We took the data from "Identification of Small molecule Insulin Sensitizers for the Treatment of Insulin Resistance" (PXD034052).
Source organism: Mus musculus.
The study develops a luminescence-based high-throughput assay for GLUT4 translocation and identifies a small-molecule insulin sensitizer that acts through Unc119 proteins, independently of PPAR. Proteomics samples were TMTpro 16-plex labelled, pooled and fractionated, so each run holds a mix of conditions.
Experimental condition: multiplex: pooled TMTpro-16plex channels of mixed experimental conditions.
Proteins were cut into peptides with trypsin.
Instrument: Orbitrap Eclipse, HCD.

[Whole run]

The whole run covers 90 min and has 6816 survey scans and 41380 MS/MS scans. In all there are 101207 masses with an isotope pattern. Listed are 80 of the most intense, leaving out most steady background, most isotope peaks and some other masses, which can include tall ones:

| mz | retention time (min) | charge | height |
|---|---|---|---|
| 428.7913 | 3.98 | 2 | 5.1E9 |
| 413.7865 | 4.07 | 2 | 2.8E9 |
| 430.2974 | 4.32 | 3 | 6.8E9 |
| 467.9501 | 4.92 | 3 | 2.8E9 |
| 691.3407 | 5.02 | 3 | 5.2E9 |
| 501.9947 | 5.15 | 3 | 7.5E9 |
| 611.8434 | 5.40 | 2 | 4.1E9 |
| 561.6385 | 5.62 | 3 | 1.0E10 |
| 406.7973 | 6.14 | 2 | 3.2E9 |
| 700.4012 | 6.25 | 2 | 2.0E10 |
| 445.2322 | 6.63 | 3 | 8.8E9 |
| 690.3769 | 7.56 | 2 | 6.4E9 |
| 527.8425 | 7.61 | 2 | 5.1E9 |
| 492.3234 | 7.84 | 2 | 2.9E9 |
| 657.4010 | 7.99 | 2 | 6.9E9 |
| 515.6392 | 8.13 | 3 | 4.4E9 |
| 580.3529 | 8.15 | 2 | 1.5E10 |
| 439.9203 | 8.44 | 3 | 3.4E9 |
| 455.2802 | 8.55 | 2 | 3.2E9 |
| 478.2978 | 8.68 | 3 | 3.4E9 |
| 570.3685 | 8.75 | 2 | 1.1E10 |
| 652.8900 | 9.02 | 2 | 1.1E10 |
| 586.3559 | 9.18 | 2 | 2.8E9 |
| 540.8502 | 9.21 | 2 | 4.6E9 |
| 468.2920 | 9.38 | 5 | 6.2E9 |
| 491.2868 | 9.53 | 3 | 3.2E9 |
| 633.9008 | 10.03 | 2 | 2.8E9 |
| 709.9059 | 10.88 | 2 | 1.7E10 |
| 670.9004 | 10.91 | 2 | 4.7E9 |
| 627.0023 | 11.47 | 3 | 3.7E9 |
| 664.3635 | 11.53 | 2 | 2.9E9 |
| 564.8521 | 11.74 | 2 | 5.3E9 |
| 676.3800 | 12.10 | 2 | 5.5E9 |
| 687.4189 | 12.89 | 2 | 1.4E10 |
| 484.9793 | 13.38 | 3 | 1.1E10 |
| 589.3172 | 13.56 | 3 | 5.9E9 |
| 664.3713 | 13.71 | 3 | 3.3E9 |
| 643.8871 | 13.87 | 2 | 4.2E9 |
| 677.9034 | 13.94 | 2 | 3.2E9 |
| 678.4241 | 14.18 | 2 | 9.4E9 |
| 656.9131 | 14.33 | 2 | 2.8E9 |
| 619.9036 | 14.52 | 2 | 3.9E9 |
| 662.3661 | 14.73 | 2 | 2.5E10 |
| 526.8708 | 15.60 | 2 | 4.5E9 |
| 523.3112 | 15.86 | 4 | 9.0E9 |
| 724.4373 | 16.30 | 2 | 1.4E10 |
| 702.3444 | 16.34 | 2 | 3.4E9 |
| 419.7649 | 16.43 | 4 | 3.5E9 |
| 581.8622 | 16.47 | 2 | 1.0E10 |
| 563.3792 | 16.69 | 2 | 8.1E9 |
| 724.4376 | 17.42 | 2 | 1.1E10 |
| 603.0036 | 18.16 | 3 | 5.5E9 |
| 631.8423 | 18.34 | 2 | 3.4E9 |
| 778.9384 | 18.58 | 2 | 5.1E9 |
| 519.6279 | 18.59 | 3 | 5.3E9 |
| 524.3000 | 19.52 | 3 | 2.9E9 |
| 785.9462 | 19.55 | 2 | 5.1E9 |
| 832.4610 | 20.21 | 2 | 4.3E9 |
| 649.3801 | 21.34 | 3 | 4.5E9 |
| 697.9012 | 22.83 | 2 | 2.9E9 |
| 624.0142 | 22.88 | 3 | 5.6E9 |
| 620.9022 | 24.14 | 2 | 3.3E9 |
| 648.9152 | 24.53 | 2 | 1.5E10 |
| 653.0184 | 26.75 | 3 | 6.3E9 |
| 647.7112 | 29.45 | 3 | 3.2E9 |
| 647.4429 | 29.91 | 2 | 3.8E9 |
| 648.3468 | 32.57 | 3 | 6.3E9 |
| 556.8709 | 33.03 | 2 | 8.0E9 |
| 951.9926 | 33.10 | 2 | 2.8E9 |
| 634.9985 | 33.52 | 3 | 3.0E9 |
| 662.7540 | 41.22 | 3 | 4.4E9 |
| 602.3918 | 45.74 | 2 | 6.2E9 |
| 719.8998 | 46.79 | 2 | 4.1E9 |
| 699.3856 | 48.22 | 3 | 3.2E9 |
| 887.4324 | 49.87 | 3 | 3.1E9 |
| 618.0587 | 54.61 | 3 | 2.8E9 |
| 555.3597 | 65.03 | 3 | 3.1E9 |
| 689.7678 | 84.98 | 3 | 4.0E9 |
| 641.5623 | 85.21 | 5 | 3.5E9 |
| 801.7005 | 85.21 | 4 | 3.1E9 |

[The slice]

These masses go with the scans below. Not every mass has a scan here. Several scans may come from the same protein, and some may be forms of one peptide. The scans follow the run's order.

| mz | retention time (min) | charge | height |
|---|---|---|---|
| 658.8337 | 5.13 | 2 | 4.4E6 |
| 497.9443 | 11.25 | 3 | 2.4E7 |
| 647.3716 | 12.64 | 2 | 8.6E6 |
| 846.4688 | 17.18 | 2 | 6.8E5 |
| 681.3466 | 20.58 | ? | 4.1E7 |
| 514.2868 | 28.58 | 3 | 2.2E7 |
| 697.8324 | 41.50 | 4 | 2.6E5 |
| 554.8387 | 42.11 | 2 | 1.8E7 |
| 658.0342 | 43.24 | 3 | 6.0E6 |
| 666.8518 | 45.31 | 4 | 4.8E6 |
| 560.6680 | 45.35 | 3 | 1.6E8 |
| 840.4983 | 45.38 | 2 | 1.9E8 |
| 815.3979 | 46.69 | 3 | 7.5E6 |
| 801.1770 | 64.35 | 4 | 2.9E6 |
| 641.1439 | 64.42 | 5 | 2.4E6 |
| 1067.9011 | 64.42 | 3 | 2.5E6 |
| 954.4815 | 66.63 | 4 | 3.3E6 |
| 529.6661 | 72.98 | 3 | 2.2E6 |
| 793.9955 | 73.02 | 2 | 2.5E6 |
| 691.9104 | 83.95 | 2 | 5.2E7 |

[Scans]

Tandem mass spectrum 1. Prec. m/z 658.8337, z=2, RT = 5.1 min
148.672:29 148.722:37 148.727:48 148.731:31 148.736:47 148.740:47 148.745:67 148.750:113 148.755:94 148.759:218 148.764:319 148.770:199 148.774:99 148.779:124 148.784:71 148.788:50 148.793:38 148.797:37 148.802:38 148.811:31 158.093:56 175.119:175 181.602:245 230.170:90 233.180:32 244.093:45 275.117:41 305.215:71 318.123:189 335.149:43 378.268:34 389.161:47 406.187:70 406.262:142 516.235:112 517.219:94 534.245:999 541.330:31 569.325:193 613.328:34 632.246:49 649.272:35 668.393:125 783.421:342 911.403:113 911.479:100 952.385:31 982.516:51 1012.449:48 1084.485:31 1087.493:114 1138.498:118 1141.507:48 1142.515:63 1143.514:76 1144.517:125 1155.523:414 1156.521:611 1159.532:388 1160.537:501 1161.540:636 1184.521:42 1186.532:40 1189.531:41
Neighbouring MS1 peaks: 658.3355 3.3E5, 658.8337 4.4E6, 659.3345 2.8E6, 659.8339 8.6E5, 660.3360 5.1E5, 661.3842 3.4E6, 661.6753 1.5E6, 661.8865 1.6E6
Best candidate: [TMTpro]-TYVDQAC[Carbamidomethyl]R, almost certain, 99%
From: NTF2-related export protein 2 (Nxt2, Q3UNA4) (or a close relative)
Annotation: 158.093 -> y1-NH3; 175.119 -> y1; 305.215 -> tag ion; 318.123 -> y2-NH3; 335.149 -> y2; 378.268 -> a1; 389.161 -> y3-NH3; 406.187 -> y3; 406.262 -> b1; 516.235 -> y4-H2O; 517.219 -> y4-NH3; 534.245 -> y4; 541.330 -> a2; 569.325 -> b2; 632.246 -> y5-NH3; 649.272 -> y5; 668.393 -> b3; 783.421 -> b4; 911.403 -> y7; 911.479 -> b5; 982.516 -> b6

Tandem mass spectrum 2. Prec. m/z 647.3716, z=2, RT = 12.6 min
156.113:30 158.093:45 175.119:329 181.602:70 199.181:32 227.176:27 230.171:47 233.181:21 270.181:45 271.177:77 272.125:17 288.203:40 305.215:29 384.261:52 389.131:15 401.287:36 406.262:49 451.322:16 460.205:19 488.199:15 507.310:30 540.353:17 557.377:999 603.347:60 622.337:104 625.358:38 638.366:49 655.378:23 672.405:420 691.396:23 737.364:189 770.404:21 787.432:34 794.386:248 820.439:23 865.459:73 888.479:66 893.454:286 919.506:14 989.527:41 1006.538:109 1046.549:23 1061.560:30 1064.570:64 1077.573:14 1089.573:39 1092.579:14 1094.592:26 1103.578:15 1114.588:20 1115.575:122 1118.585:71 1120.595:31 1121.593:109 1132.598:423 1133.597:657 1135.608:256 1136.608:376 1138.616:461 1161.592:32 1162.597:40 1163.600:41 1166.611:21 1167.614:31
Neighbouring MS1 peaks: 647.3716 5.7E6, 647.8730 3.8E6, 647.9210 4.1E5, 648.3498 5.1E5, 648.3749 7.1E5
Best candidate: [TMTpro]-TTDDGVLLR, almost certain, 99%
From: Dual E2 ubiquitin-conjugating enzyme/E3 ubiquitin-protein ligase BIRC6 (Birc6, O88738)
Annotation: 158.093 -> y1-NH3; 175.119 -> y1; 199.181 -> LL-CO internal; 227.176 -> LL internal; 270.181 -> GVL internal; 271.177 -> y2-NH3; 272.125 -> DGV internal; 288.203 -> y2; 305.215 -> tag ion; 384.261 -> y3-NH3; 389.131 -> TDDG internal; 401.287 -> y3; 406.262 -> b1; 507.310 -> b2; 540.353 -> y5-NH3; 557.377 -> y5; 622.337 -> b3; 638.366 -> parent-H2O(2+); 655.378 -> y6-NH3; 672.405 -> y6; 737.364 -> b4; 770.404 -> y7-NH3; 787.432 -> y7; 794.386 -> b5; 865.459 -> a6; 888.479 -> y8; 893.454 -> b6; 1006.538 -> b7

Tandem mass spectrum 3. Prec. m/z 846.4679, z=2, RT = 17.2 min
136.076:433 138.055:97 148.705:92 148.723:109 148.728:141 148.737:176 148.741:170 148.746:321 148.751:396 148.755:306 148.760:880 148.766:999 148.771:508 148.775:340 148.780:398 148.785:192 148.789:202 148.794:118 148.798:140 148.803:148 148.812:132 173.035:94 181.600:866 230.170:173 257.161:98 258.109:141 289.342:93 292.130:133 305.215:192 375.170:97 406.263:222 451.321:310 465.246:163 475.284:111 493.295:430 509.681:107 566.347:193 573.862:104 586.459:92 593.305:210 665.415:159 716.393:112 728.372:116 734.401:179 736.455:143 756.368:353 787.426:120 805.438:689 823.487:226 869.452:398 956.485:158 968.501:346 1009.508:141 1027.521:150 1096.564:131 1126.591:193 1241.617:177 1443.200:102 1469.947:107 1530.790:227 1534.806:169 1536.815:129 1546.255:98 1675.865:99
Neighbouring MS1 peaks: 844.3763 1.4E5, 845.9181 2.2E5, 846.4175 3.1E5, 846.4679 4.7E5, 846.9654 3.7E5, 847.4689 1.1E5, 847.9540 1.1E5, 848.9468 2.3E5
Best candidate: [TMTpro]-C[Carbamidomethyl]QYISAVDK[TMTpro], almost certain, 99%
From: Dual E2 ubiquitin-conjugating enzyme/E3 ubiquitin-protein ligase BIRC6 (Birc6, O88738)
Annotation: 136.076 -> Y immonium; 305.215 -> tag ion; 451.321 -> y1; 465.246 -> b1; 566.347 -> y2; 593.305 -> b2; 665.415 -> y3; 728.372 -> a3; 736.455 -> y4; 756.368 -> b3; 823.487 -> y5; 869.452 -> b4; 956.485 -> b5; 1009.508 -> b6-H2O; 1027.521 -> b6; 1126.591 -> b7; 1241.617 -> b8

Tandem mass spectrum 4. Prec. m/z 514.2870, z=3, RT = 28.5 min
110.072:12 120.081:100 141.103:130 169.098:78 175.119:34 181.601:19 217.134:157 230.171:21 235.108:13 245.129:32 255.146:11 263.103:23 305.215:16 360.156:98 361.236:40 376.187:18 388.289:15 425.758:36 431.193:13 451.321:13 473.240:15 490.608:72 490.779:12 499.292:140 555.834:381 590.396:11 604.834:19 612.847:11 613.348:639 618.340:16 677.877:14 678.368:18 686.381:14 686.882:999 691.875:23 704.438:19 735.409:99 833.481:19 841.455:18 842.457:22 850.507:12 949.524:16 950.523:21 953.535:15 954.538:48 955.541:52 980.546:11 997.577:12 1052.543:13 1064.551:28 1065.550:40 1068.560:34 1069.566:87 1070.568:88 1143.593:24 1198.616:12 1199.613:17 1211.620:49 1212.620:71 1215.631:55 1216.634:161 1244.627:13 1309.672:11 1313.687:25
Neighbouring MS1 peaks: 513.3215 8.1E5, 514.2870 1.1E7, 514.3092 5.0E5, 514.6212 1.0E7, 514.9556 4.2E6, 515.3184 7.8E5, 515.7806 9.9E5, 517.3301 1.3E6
Best candidate: APFDLFENRK[TMTpro], almost certain, 99%
From: Heat shock protein HSP 90-alpha (Hsp90aa1, P07901)
Annotation: 120.081 -> F immonium; 141.103 -> a2; 169.098 -> b2; 217.134 -> PF-CO internal; 235.108 -> FD-CO internal; 245.129 -> PF internal; 263.103 -> FD internal; 305.215 -> tag ion; 360.156 -> PFD internal; 361.236 -> y3(2+); 376.187 -> FDL internal; 425.758 -> y4(2+); 431.193 -> b4; 451.321 -> y1; 473.240 -> PFDL internal; 490.608 -> y9(3+); 490.779 -> y5-NH3(2+); 499.292 -> y5(2+); 555.834 -> y6(2+); 590.396 -> y2-NH3; 604.834 -> y7-NH3(2+); 613.348 -> y7(2+); 677.877 -> y8-H2O(2+); 678.368 -> y8-NH3(2+); 686.882 -> y8(2+); 704.438 -> y3-NH3; 735.409 -> y9(2+); 833.481 -> y4-NH3; 850.507 -> y4; 980.546 -> y5-NH3; 997.577 -> y5

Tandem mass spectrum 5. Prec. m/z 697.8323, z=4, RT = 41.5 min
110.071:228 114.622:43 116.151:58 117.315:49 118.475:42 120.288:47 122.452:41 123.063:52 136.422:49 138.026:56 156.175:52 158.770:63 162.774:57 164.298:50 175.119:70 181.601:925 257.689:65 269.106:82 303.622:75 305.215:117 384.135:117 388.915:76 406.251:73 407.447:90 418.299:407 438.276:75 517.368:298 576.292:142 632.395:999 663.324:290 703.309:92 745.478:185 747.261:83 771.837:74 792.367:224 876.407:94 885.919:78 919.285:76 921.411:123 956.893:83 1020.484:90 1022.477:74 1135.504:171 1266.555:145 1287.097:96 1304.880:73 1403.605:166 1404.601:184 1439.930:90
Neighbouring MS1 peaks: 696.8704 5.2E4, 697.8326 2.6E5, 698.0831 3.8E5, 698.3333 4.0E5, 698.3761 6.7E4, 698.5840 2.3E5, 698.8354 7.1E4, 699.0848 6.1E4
Best candidate: [TMTpro]-LVDLNEEMHHMDVEESQC[Carbamidomethyl]LR, almost certain, 99%
From: Dual E2 ubiquitin-conjugating enzyme/E3 ubiquitin-protein ligase BIRC6 (Birc6, O88738)
Annotation: 110.071 -> H immonium; 175.119 -> y1; 269.106 -> MH internal; 305.215 -> tag ion; 384.135 -> HMD internal; 418.299 -> b1; 517.368 -> b2; 576.292 -> y4; 632.395 -> b3; 663.324 -> y5; 745.478 -> b4; 792.367 -> y6; 876.407 -> b12-NH3(2+); 921.411 -> y7; 956.893 -> y15-NH3(2+); 1020.484 -> y8; 1135.504 -> y9; 1266.555 -> y10; 1403.605 -> y11; 1404.601 -> y11 13C

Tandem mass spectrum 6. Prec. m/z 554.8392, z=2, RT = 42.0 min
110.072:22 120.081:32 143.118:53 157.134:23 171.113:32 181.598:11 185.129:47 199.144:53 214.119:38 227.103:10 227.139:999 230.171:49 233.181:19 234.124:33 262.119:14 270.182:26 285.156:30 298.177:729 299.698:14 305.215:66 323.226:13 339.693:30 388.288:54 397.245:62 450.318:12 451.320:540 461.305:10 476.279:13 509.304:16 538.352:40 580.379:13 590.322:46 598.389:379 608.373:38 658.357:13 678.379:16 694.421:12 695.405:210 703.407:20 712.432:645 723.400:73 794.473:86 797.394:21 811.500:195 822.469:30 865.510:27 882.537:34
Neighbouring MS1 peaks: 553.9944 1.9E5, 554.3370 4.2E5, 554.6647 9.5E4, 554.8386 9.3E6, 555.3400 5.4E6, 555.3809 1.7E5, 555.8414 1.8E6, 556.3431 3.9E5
Best candidate: [Acetyl]-ALAVNFK[TMTpro], almost certain, 99%
From: NTF2-related export protein 2 (Nxt2, Q3UNA4)
Annotation: 120.081 -> F immonium; 143.118 -> AV-CO internal; 157.134 -> LA-CO internal; 171.113 -> AV internal; 185.129 -> LA internal; 199.144 -> a2; 214.119 -> VN internal; 227.139 -> b2; 234.124 -> NF-CO internal; 262.119 -> NF internal; 270.182 -> a3; 285.156 -> AVN internal; 298.177 -> b3; 305.215 -> tag ion; 397.245 -> b4; 451.320 -> y1; 580.379 -> y2-H2O; 598.389 -> y2; 658.357 -> b6; 694.421 -> y3-H2O; 695.405 -> y3-NH3; 712.432 -> y3; 794.473 -> y4-NH3; 811.500 -> y4; 865.510 -> y5-NH3; 882.537 -> y5

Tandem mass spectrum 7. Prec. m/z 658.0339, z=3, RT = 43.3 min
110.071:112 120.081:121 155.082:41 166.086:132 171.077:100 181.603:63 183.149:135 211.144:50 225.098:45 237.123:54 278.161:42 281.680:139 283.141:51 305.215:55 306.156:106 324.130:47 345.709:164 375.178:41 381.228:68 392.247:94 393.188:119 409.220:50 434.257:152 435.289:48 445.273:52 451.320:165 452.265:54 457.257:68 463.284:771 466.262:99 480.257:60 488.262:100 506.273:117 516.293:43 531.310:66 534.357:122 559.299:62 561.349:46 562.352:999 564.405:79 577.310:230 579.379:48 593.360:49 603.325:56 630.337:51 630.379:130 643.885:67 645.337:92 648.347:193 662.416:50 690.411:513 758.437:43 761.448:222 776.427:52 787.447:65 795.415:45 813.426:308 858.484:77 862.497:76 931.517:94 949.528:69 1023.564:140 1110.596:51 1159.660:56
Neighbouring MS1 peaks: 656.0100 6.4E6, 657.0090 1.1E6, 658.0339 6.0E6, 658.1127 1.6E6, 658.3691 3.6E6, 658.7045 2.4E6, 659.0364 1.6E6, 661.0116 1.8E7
Best candidate: [TMTpro]-SAVQATSPIPAHSLAAF, almost certain, 99%
From: Dual E2 ubiquitin-conjugating enzyme/E3 ubiquitin-protein ligase BIRC6 (Birc6, O88738)
Annotation: 110.071 -> H immonium; 120.081 -> F immonium; 166.086 -> y1; 183.149 -> PI-CO internal; 211.144 -> PI internal; 225.098 -> HS internal; 237.123 -> y2; 305.215 -> tag ion; 306.156 -> PAH internal; 392.247 -> b1; 393.188 -> PAHS internal; 409.220 -> AHSL internal; 435.289 -> a2; 445.273 -> b2-H2O; 463.284 -> b2; 506.273 -> PAHSL internal; 516.293 -> PIPAH internal; 534.357 -> a3; 562.352 -> b3; 577.310 -> PAHSLA internal; 603.325 -> PIPAHS internal; 645.337 -> y6; 662.416 -> a4; 690.411 -> b4; 761.448 -> b5; 776.427 -> b13(2+); 795.415 -> y8-H2O; 813.426 -> y8; 862.497 -> b6; 931.517 -> b7-H2O; 949.528 -> b7; 1023.564 -> y10; 1110.596 -> y11; 1159.660 -> b9

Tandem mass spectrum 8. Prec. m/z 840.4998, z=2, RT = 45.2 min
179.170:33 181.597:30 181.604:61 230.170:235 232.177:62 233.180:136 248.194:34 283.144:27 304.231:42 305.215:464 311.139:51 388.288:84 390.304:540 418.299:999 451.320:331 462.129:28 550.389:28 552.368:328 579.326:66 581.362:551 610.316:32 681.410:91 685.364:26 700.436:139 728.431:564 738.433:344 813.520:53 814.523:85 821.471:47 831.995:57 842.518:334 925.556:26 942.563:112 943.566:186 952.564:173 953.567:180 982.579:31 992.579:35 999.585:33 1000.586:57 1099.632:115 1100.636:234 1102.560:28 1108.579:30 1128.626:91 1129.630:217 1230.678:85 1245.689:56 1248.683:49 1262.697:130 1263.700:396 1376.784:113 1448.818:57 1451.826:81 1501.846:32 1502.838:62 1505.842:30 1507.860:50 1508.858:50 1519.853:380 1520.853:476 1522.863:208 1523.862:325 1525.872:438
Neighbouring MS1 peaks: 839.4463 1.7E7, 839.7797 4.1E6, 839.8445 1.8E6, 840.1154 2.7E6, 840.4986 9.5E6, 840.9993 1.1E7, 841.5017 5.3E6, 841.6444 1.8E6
Best candidate: [TMTpro]-IYFITGETK[TMTpro], almost certain, 99%
From: Heat shock protein HSP 90-alpha (Hsp90aa1, P07901)
Annotation: 283.144 -> YF-CO internal; 305.215 -> tag ion; 311.139 -> YF internal; 390.304 -> a1; 418.299 -> b1; 451.320 -> y1; 552.368 -> y2; 581.362 -> b2; 681.410 -> y3; 700.436 -> a3; 728.431 -> b3; 738.433 -> y4; 821.471 -> y5-H2O; 942.563 -> b5; 952.564 -> y6; 953.567 -> y6 13C; 999.585 -> b6; 1099.632 -> y7; 1100.636 -> a7; 1128.626 -> b7; 1262.697 -> y8

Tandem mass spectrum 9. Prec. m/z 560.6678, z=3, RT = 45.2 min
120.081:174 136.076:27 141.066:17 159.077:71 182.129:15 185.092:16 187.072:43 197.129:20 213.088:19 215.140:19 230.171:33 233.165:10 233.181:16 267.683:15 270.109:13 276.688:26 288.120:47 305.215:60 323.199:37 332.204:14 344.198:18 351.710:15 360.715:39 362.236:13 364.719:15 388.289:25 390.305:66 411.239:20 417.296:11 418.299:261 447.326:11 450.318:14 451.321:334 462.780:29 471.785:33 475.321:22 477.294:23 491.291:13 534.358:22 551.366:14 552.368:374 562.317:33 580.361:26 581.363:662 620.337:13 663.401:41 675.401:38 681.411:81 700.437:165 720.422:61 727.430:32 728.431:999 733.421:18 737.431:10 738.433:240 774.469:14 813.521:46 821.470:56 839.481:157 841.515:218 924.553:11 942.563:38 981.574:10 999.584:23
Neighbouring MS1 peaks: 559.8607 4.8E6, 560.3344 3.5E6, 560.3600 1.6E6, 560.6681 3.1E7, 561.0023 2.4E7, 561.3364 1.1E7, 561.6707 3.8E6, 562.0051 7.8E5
Same neutral mass as scan 8, at another charge and at about the same time. The peaks in common include that scan's b2, b3, b5, b6, y1, y2, y3 and y4.
Best candidate: [TMTpro]-IYFITGETK[TMTpro], almost certain, 99%
From: Heat shock protein HSP 90-alpha (Hsp90aa1, P07901)
Annotation: 120.081 -> F immonium; 136.076 -> Y immonium; 141.066 -> TG-H2O internal; 159.077 -> TG internal; 187.072 -> GE internal; 197.129 -> IT-H2O internal; 215.140 -> IT internal; 267.683 -> y2-H2O(2+); 270.109 -> TGE-H2O internal; 276.688 -> y2(2+); 288.120 -> TGE internal; 305.215 -> tag ion; 332.204 -> y3-H2O(2+); 360.715 -> y4-H2O(2+); 390.305 -> a1; 411.239 -> y5-H2O(2+); 418.299 -> b1; 451.321 -> y1; 534.358 -> y2-H2O; 552.368 -> y2; 581.363 -> b2; 663.401 -> y3-H2O; 681.411 -> y3; 700.437 -> a3; 720.422 -> y4-H2O; 728.431 -> b3; 738.433 -> y4; 813.521 -> a4; 821.470 -> y5-H2O; 839.481 -> y5; 841.515 -> b4; 924.553 -> b5-H2O; 942.563 -> b5; 981.574 -> b6-H2O; 999.584 -> b6

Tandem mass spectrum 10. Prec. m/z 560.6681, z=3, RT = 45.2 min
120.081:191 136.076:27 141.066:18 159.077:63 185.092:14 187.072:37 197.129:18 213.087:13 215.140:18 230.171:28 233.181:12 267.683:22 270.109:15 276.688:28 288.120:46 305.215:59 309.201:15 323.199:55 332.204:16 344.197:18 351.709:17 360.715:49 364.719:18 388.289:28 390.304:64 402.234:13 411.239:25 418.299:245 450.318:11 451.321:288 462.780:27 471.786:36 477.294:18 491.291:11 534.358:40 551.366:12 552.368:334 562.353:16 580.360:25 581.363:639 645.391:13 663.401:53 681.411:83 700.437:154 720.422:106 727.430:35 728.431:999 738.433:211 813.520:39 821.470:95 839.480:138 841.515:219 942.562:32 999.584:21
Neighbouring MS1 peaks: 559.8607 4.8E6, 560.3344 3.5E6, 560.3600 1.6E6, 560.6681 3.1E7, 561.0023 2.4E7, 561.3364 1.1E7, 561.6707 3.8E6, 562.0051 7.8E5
The same precursor as scan 9 and at about the same time. Shared peaks include that scan's b5, b6, y1, y2, y2(2+), y3, y4 and y5.
Best candidate: [TMTpro]-IYFITGETK[TMTpro], almost certain, 99%
From: Heat shock protein HSP 90-alpha (Hsp90aa1, P07901)
Annotation: 120.081 -> F immonium; 136.076 -> Y immonium; 141.066 -> TG-H2O internal; 159.077 -> TG internal; 187.072 -> GE internal; 197.129 -> IT-H2O internal; 215.140 -> IT internal; 267.683 -> y2-H2O(2+); 270.109 -> TGE-H2O internal; 276.688 -> y2(2+); 288.120 -> TGE internal; 305.215 -> tag ion; 332.204 -> y3-H2O(2+); 360.715 -> y4-H2O(2+); 390.304 -> a1; 411.239 -> y5-H2O(2+); 418.299 -> b1; 451.321 -> y1; 534.358 -> y2-H2O; 552.368 -> y2; 581.363 -> b2; 663.401 -> y3-H2O; 681.411 -> y3; 700.437 -> a3; 720.422 -> y4-H2O; 728.431 -> b3; 738.433 -> y4; 813.520 -> a4; 821.470 -> y5-H2O; 839.480 -> y5; 841.515 -> b4; 942.562 -> b5; 999.584 -> b6

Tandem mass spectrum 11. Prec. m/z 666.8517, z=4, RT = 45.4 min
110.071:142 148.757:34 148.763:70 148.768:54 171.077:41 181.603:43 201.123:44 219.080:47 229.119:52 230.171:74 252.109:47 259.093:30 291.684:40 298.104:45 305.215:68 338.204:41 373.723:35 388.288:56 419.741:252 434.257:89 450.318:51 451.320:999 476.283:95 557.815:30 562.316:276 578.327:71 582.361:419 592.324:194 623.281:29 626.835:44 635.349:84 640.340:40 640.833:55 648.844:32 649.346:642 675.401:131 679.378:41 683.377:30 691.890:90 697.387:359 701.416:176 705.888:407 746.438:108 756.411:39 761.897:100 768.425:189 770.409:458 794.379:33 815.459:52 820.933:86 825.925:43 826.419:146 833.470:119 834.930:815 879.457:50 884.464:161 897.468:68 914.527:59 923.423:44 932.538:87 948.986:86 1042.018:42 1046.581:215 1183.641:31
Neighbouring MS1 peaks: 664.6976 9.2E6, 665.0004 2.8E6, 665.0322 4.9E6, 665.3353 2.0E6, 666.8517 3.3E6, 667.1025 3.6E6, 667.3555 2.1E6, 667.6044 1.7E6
Best candidate: [TMTpro]-EQLASVNHNIEEVEADMK[TMTpro], almost certain, 99%
From: Coiled-coil domain-containing protein 22 (Ccdc22, Q9JIG7)
Annotation: 110.071 -> H immonium; 201.123 -> EV-CO internal; 229.119 -> EV internal; 252.109 -> NH internal; 259.093 -> EE internal; 291.684 -> y2(2+); 305.215 -> tag ion; 434.257 -> b1; 451.320 -> y1; 562.316 -> b2; 582.361 -> y2; 592.324 -> b8(2+); 640.340 -> b9-H2O(2+); 640.833 -> b9-NH3(2+); 649.346 -> b9(2+); 675.401 -> b3; 679.378 -> y3-H2O; 697.387 -> y3; 705.888 -> b10(2+); 746.438 -> b4; 761.897 -> b11-NH3(2+); 768.425 -> y4; 770.409 -> b11(2+); 815.459 -> b5-H2O; 825.925 -> b12-H2O(2+); 826.419 -> b12-NH3(2+); 833.470 -> b5; 834.930 -> b12(2+); 879.457 -> y5-H2O; 884.464 -> b13(2+); 897.468 -> y5; 914.527 -> b6-H2O; 932.538 -> b6; 948.986 -> b14(2+); 1042.018 -> b16(2+); 1046.581 -> b7; 1183.641 -> b8

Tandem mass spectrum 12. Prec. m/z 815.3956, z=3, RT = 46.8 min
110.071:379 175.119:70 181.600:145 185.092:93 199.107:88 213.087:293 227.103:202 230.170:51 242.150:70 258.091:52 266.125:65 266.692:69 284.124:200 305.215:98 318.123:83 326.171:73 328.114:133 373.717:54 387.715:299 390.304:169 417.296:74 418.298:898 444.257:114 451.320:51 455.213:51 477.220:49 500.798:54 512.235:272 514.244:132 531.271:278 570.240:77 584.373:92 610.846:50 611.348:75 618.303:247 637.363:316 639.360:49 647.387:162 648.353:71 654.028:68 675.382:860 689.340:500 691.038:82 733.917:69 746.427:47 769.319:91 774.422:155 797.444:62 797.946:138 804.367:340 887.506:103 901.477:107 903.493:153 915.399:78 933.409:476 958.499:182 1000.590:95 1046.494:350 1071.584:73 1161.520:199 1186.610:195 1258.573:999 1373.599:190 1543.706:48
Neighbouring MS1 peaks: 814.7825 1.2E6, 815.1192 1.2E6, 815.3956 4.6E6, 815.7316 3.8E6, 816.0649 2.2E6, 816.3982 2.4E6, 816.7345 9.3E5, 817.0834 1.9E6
Best candidate: [TMTpro]-LPC[Carbamidomethyl]PEGLDPDIEDASPVC[Carbamidomethyl]R, almost certain, 99%
From: Dual E2 ubiquitin-conjugating enzyme/E3 ubiquitin-protein ligase BIRC6 (Birc6, O88738)
Annotation: 175.119 -> y1; 185.092 -> SP internal; 199.107 -> PE-CO internal; 213.087 -> DP internal; 227.103 -> PE internal; 258.091 -> PC[Carbamidomethyl] internal; 284.124 -> PEG internal; 305.215 -> tag ion; 318.123 -> y2-NH3; 326.171 -> LDP internal; 328.114 -> DPD internal; 390.304 -> a1; 418.298 -> b1; 455.213 -> PDIE internal; 512.235 -> PEGLD internal; 514.244 -> y4-NH3; 531.271 -> y4; 570.240 -> PDIED internal; 618.303 -> y5; 647.387 -> a3; 675.382 -> b3; 689.340 -> y6; 804.367 -> y7; 901.477 -> b5; 915.399 -> y8-H2O; 933.409 -> y8; 958.499 -> b6; 1046.494 -> y9; 1071.584 -> b7; 1161.520 -> y10; 1186.610 -> b8; 1258.573 -> y11; 1373.599 -> y12; 1543.706 -> y14

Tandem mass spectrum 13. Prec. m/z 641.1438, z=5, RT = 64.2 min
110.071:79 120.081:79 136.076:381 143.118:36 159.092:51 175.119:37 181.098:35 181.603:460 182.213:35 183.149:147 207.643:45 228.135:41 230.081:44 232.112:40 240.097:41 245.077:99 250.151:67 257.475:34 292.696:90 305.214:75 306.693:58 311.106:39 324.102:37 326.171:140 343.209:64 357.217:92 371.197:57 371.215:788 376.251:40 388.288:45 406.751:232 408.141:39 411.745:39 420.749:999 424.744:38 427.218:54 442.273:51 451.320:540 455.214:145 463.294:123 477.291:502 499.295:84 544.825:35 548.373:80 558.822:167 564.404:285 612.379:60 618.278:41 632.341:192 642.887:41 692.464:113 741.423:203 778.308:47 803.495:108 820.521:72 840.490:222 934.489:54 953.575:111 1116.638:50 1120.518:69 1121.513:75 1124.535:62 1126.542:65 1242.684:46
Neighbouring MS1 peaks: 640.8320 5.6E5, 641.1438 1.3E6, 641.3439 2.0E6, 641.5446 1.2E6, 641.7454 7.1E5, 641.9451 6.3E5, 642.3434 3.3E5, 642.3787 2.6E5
Best candidate: [TMTpro]-HGLEVIYM[Oxidation]IEPIDEYC[Carbamidomethyl]VQQLK[TMTpro], almost certain, 99%
From: Heat shock protein HSP 90-alpha (Hsp90aa1, P07901)
Annotation: 110.071 -> H immonium; 136.076 -> Y immonium; 228.135 -> VQ internal; 245.077 -> DE internal; 250.151 -> b2(2+); 305.214 -> tag ion; 306.693 -> b3(2+); 311.106 -> YM[Oxidation] internal; 324.102 -> YC[Carbamidomethyl] internal; 326.171 -> PID internal; 371.215 -> b4(2+); 408.141 -> DEY internal; 411.745 -> b5-H2O(2+); 420.749 -> b5(2+); 442.273 -> b1; 451.320 -> y1; 455.214 -> EPID internal; 477.291 -> b6(2+); 499.295 -> b2; 558.822 -> b7(2+); 564.404 -> y2; 612.379 -> b3; 618.278 -> PIDEY internal; 632.341 -> b8(2+); 692.464 -> y3; 741.423 -> b4; 778.308 -> PIDEYC[Carbamidomethyl] internal; 803.495 -> y4-NH3; 820.521 -> y4; 840.490 -> b5; 953.575 -> b6; 1116.638 -> b7; 1242.684 -> y7

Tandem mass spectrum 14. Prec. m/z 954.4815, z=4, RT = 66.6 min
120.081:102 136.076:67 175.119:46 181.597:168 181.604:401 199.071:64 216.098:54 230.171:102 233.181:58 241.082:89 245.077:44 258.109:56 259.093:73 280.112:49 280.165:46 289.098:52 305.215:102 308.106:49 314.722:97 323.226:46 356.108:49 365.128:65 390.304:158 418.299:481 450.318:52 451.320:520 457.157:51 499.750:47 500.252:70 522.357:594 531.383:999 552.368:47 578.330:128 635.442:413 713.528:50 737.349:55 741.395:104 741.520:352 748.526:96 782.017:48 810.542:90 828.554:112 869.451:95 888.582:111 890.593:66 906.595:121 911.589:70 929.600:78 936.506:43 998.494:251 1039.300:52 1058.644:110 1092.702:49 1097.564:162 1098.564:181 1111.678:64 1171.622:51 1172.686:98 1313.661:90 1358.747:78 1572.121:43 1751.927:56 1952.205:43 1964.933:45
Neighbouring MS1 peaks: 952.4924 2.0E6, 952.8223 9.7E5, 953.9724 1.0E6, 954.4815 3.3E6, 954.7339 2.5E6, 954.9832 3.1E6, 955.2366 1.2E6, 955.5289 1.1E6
Best candidate: [TMTpro]-LLPLSTENGEEEEDEQSEC[Carbamidomethyl]QTSVGTLLAK[TMTpro], almost certain, 99%
From: Dual E2 ubiquitin-conjugating enzyme/E3 ubiquitin-protein ligase BIRC6 (Birc6, O88738)
Annotation: 216.098 -> QS internal; 241.082 -> EE-H2O internal; 245.077 -> ED internal; 258.109 -> EQ internal; 259.093 -> EE internal; 289.098 -> C[Carbamidomethyl]Q internal; 305.215 -> tag ion; 390.304 -> a1; 418.299 -> b1; 451.320 -> y1; 522.357 -> y2; 531.383 -> b2; 635.442 -> y3; 713.528 -> a4; 741.520 -> b4; 748.526 -> y4; 810.542 -> b5-H2O; 828.554 -> b5; 888.582 -> y6-H2O; 906.595 -> y6; 911.589 -> b6-H2O; 929.600 -> b6; 1058.644 -> b7; 1092.702 -> y8; 1172.686 -> b8; 1358.747 -> b10

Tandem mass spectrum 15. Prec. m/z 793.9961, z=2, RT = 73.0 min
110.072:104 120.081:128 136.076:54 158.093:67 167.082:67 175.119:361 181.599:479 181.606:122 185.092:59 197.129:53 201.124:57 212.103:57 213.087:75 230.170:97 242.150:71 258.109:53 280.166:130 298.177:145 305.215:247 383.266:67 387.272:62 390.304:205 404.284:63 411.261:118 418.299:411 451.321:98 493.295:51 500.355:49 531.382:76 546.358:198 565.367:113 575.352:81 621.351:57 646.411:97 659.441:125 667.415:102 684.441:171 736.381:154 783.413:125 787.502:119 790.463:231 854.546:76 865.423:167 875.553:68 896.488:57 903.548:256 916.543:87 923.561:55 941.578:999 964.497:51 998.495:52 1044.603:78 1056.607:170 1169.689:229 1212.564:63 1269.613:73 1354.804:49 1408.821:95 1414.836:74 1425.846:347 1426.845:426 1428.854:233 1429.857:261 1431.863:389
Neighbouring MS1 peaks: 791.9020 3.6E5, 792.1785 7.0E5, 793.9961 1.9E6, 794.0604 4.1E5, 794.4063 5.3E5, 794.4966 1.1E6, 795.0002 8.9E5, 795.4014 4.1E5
Best candidate: [TMTpro]-LLDSGLPSLLVR, almost certain, 99%
From: Dual E2 ubiquitin-conjugating enzyme/E3 ubiquitin-protein ligase BIRC6 (Birc6, O88738)
Annotation: 158.093 -> y1-NH3; 175.119 -> y1; 280.166 -> LPS-H2O internal; 298.177 -> LPS internal; 305.215 -> tag ion; 387.272 -> y3; 390.304 -> a1; 411.261 -> LPSL internal; 418.299 -> b1; 500.355 -> y4; 531.382 -> b2; 646.411 -> b3; 667.415 -> y6-NH3; 684.441 -> y6; 790.463 -> b5; 854.546 -> y8; 875.553 -> a6; 903.548 -> b6; 923.561 -> y9-H2O; 941.578 -> y9; 1056.607 -> y10; 1169.689 -> y11

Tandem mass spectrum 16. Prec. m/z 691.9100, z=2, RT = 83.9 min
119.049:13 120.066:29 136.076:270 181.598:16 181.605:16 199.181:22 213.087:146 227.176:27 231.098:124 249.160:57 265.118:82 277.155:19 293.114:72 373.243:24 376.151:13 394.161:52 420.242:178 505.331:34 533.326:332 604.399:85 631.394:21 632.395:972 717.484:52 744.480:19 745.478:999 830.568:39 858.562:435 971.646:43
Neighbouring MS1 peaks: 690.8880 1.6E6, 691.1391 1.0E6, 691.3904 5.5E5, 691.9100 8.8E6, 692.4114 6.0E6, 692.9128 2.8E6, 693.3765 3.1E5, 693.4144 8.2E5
Best candidate: [TMTpro]-DLVILLYET, almost certain, 99%
From: Heat shock protein HSP 90-alpha (Hsp90aa1, P07901)
Annotation: 120.066 -> y1; 136.076 -> Y immonium; 199.181 -> IL-CO internal; 227.176 -> IL internal; 231.098 -> y2-H2O; 249.160 -> LY-CO internal; 265.118 -> YE-CO internal; 277.155 -> LY internal; 293.114 -> YE internal; 394.161 -> y3-H2O; 420.242 -> b1; 505.331 -> a2; 533.326 -> b2; 604.399 -> a3; 632.395 -> b3; 717.484 -> a4; 745.478 -> b4; 830.568 -> a5; 858.562 -> b5; 971.646 -> b6

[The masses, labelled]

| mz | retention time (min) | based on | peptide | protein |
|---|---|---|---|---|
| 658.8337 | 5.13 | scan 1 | [TMTpro]-TYVDQAC[Carbamidomethyl]R | Nxt2 (or a close relative) |
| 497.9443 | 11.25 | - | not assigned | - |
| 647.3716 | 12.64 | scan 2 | [TMTpro]-TTDDGVLLR | Birc6 |
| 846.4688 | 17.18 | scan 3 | [TMTpro]-C[Carbamidomethyl]QYISAVDK[TMTpro] | Birc6 |
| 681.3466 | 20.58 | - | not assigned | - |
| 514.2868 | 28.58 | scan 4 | APFDLFENRK[TMTpro] | Hsp90aa1 |
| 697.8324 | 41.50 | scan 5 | [TMTpro]-LVDLNEEMHHMDVEESQC[Carbamidomethyl]LR | Birc6 |
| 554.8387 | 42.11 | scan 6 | [Acetyl]-ALAVNFK[TMTpro] | Nxt2 |
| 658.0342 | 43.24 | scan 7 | [TMTpro]-SAVQATSPIPAHSLAAF | Birc6 |
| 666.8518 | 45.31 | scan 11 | [TMTpro]-EQLASVNHNIEEVEADMK[TMTpro] | Ccdc22 |
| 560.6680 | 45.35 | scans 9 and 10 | [TMTpro]-IYFITGETK[TMTpro] | Hsp90aa1 |
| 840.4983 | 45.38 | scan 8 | [TMTpro]-IYFITGETK[TMTpro] | Hsp90aa1 |
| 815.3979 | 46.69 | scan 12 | [TMTpro]-LPC[Carbamidomethyl]PEGLDPDIEDASPVC[Carbamidomethyl]R | Birc6 |
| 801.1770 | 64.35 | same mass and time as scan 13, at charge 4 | [TMTpro]-HGLEVIYM[Oxidation]IEPIDEYC[Carbamidomethyl]VQQLK[TMTpro] | Hsp90aa1 |
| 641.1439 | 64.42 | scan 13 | [TMTpro]-HGLEVIYM[Oxidation]IEPIDEYC[Carbamidomethyl]VQQLK[TMTpro] | Hsp90aa1 |
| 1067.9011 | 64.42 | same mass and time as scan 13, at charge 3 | [TMTpro]-HGLEVIYM[Oxidation]IEPIDEYC[Carbamidomethyl]VQQLK[TMTpro] | Hsp90aa1 |
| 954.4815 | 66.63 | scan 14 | [TMTpro]-LLPLSTENGEEEEDEQSEC[Carbamidomethyl]QTSVGTLLAK[TMTpro] | Birc6 |
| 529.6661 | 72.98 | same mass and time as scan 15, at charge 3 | [TMTpro]-LLDSGLPSLLVR | Birc6 |
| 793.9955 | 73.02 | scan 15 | [TMTpro]-LLDSGLPSLLVR | Birc6 |
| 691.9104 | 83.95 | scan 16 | [TMTpro]-DLVILLYET | Hsp90aa1 |

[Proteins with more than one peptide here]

- Scans 1 and 6: 2 peptides of NTF2-related export protein 2 (Nxt2, Q3UNA4). These scans cover residues 2-16 of its 142 residues. 1 of the peptides could also come from a close relative.
- Scans 2, 3, 5, 7, 12, 14 and 15: 7 peptides of Dual E2 ubiquitin-conjugating enzyme/E3 ubiquitin-protein ligase BIRC6 (Birc6, O88738). These scans cover residues 120-128, 1154-1173, 3649-3660, 4169-4185, 4251-4259, 4436-4464 and 4836-4854 of its 4882 residues.
- Scans 4, 8, 9, 10, 13 and 16: 4 peptides of Heat shock protein HSP 90-alpha (Hsp90aa1, P07901). These scans cover residues 348-357, 492-500, 515-535 and 662-670 of its 733 residues.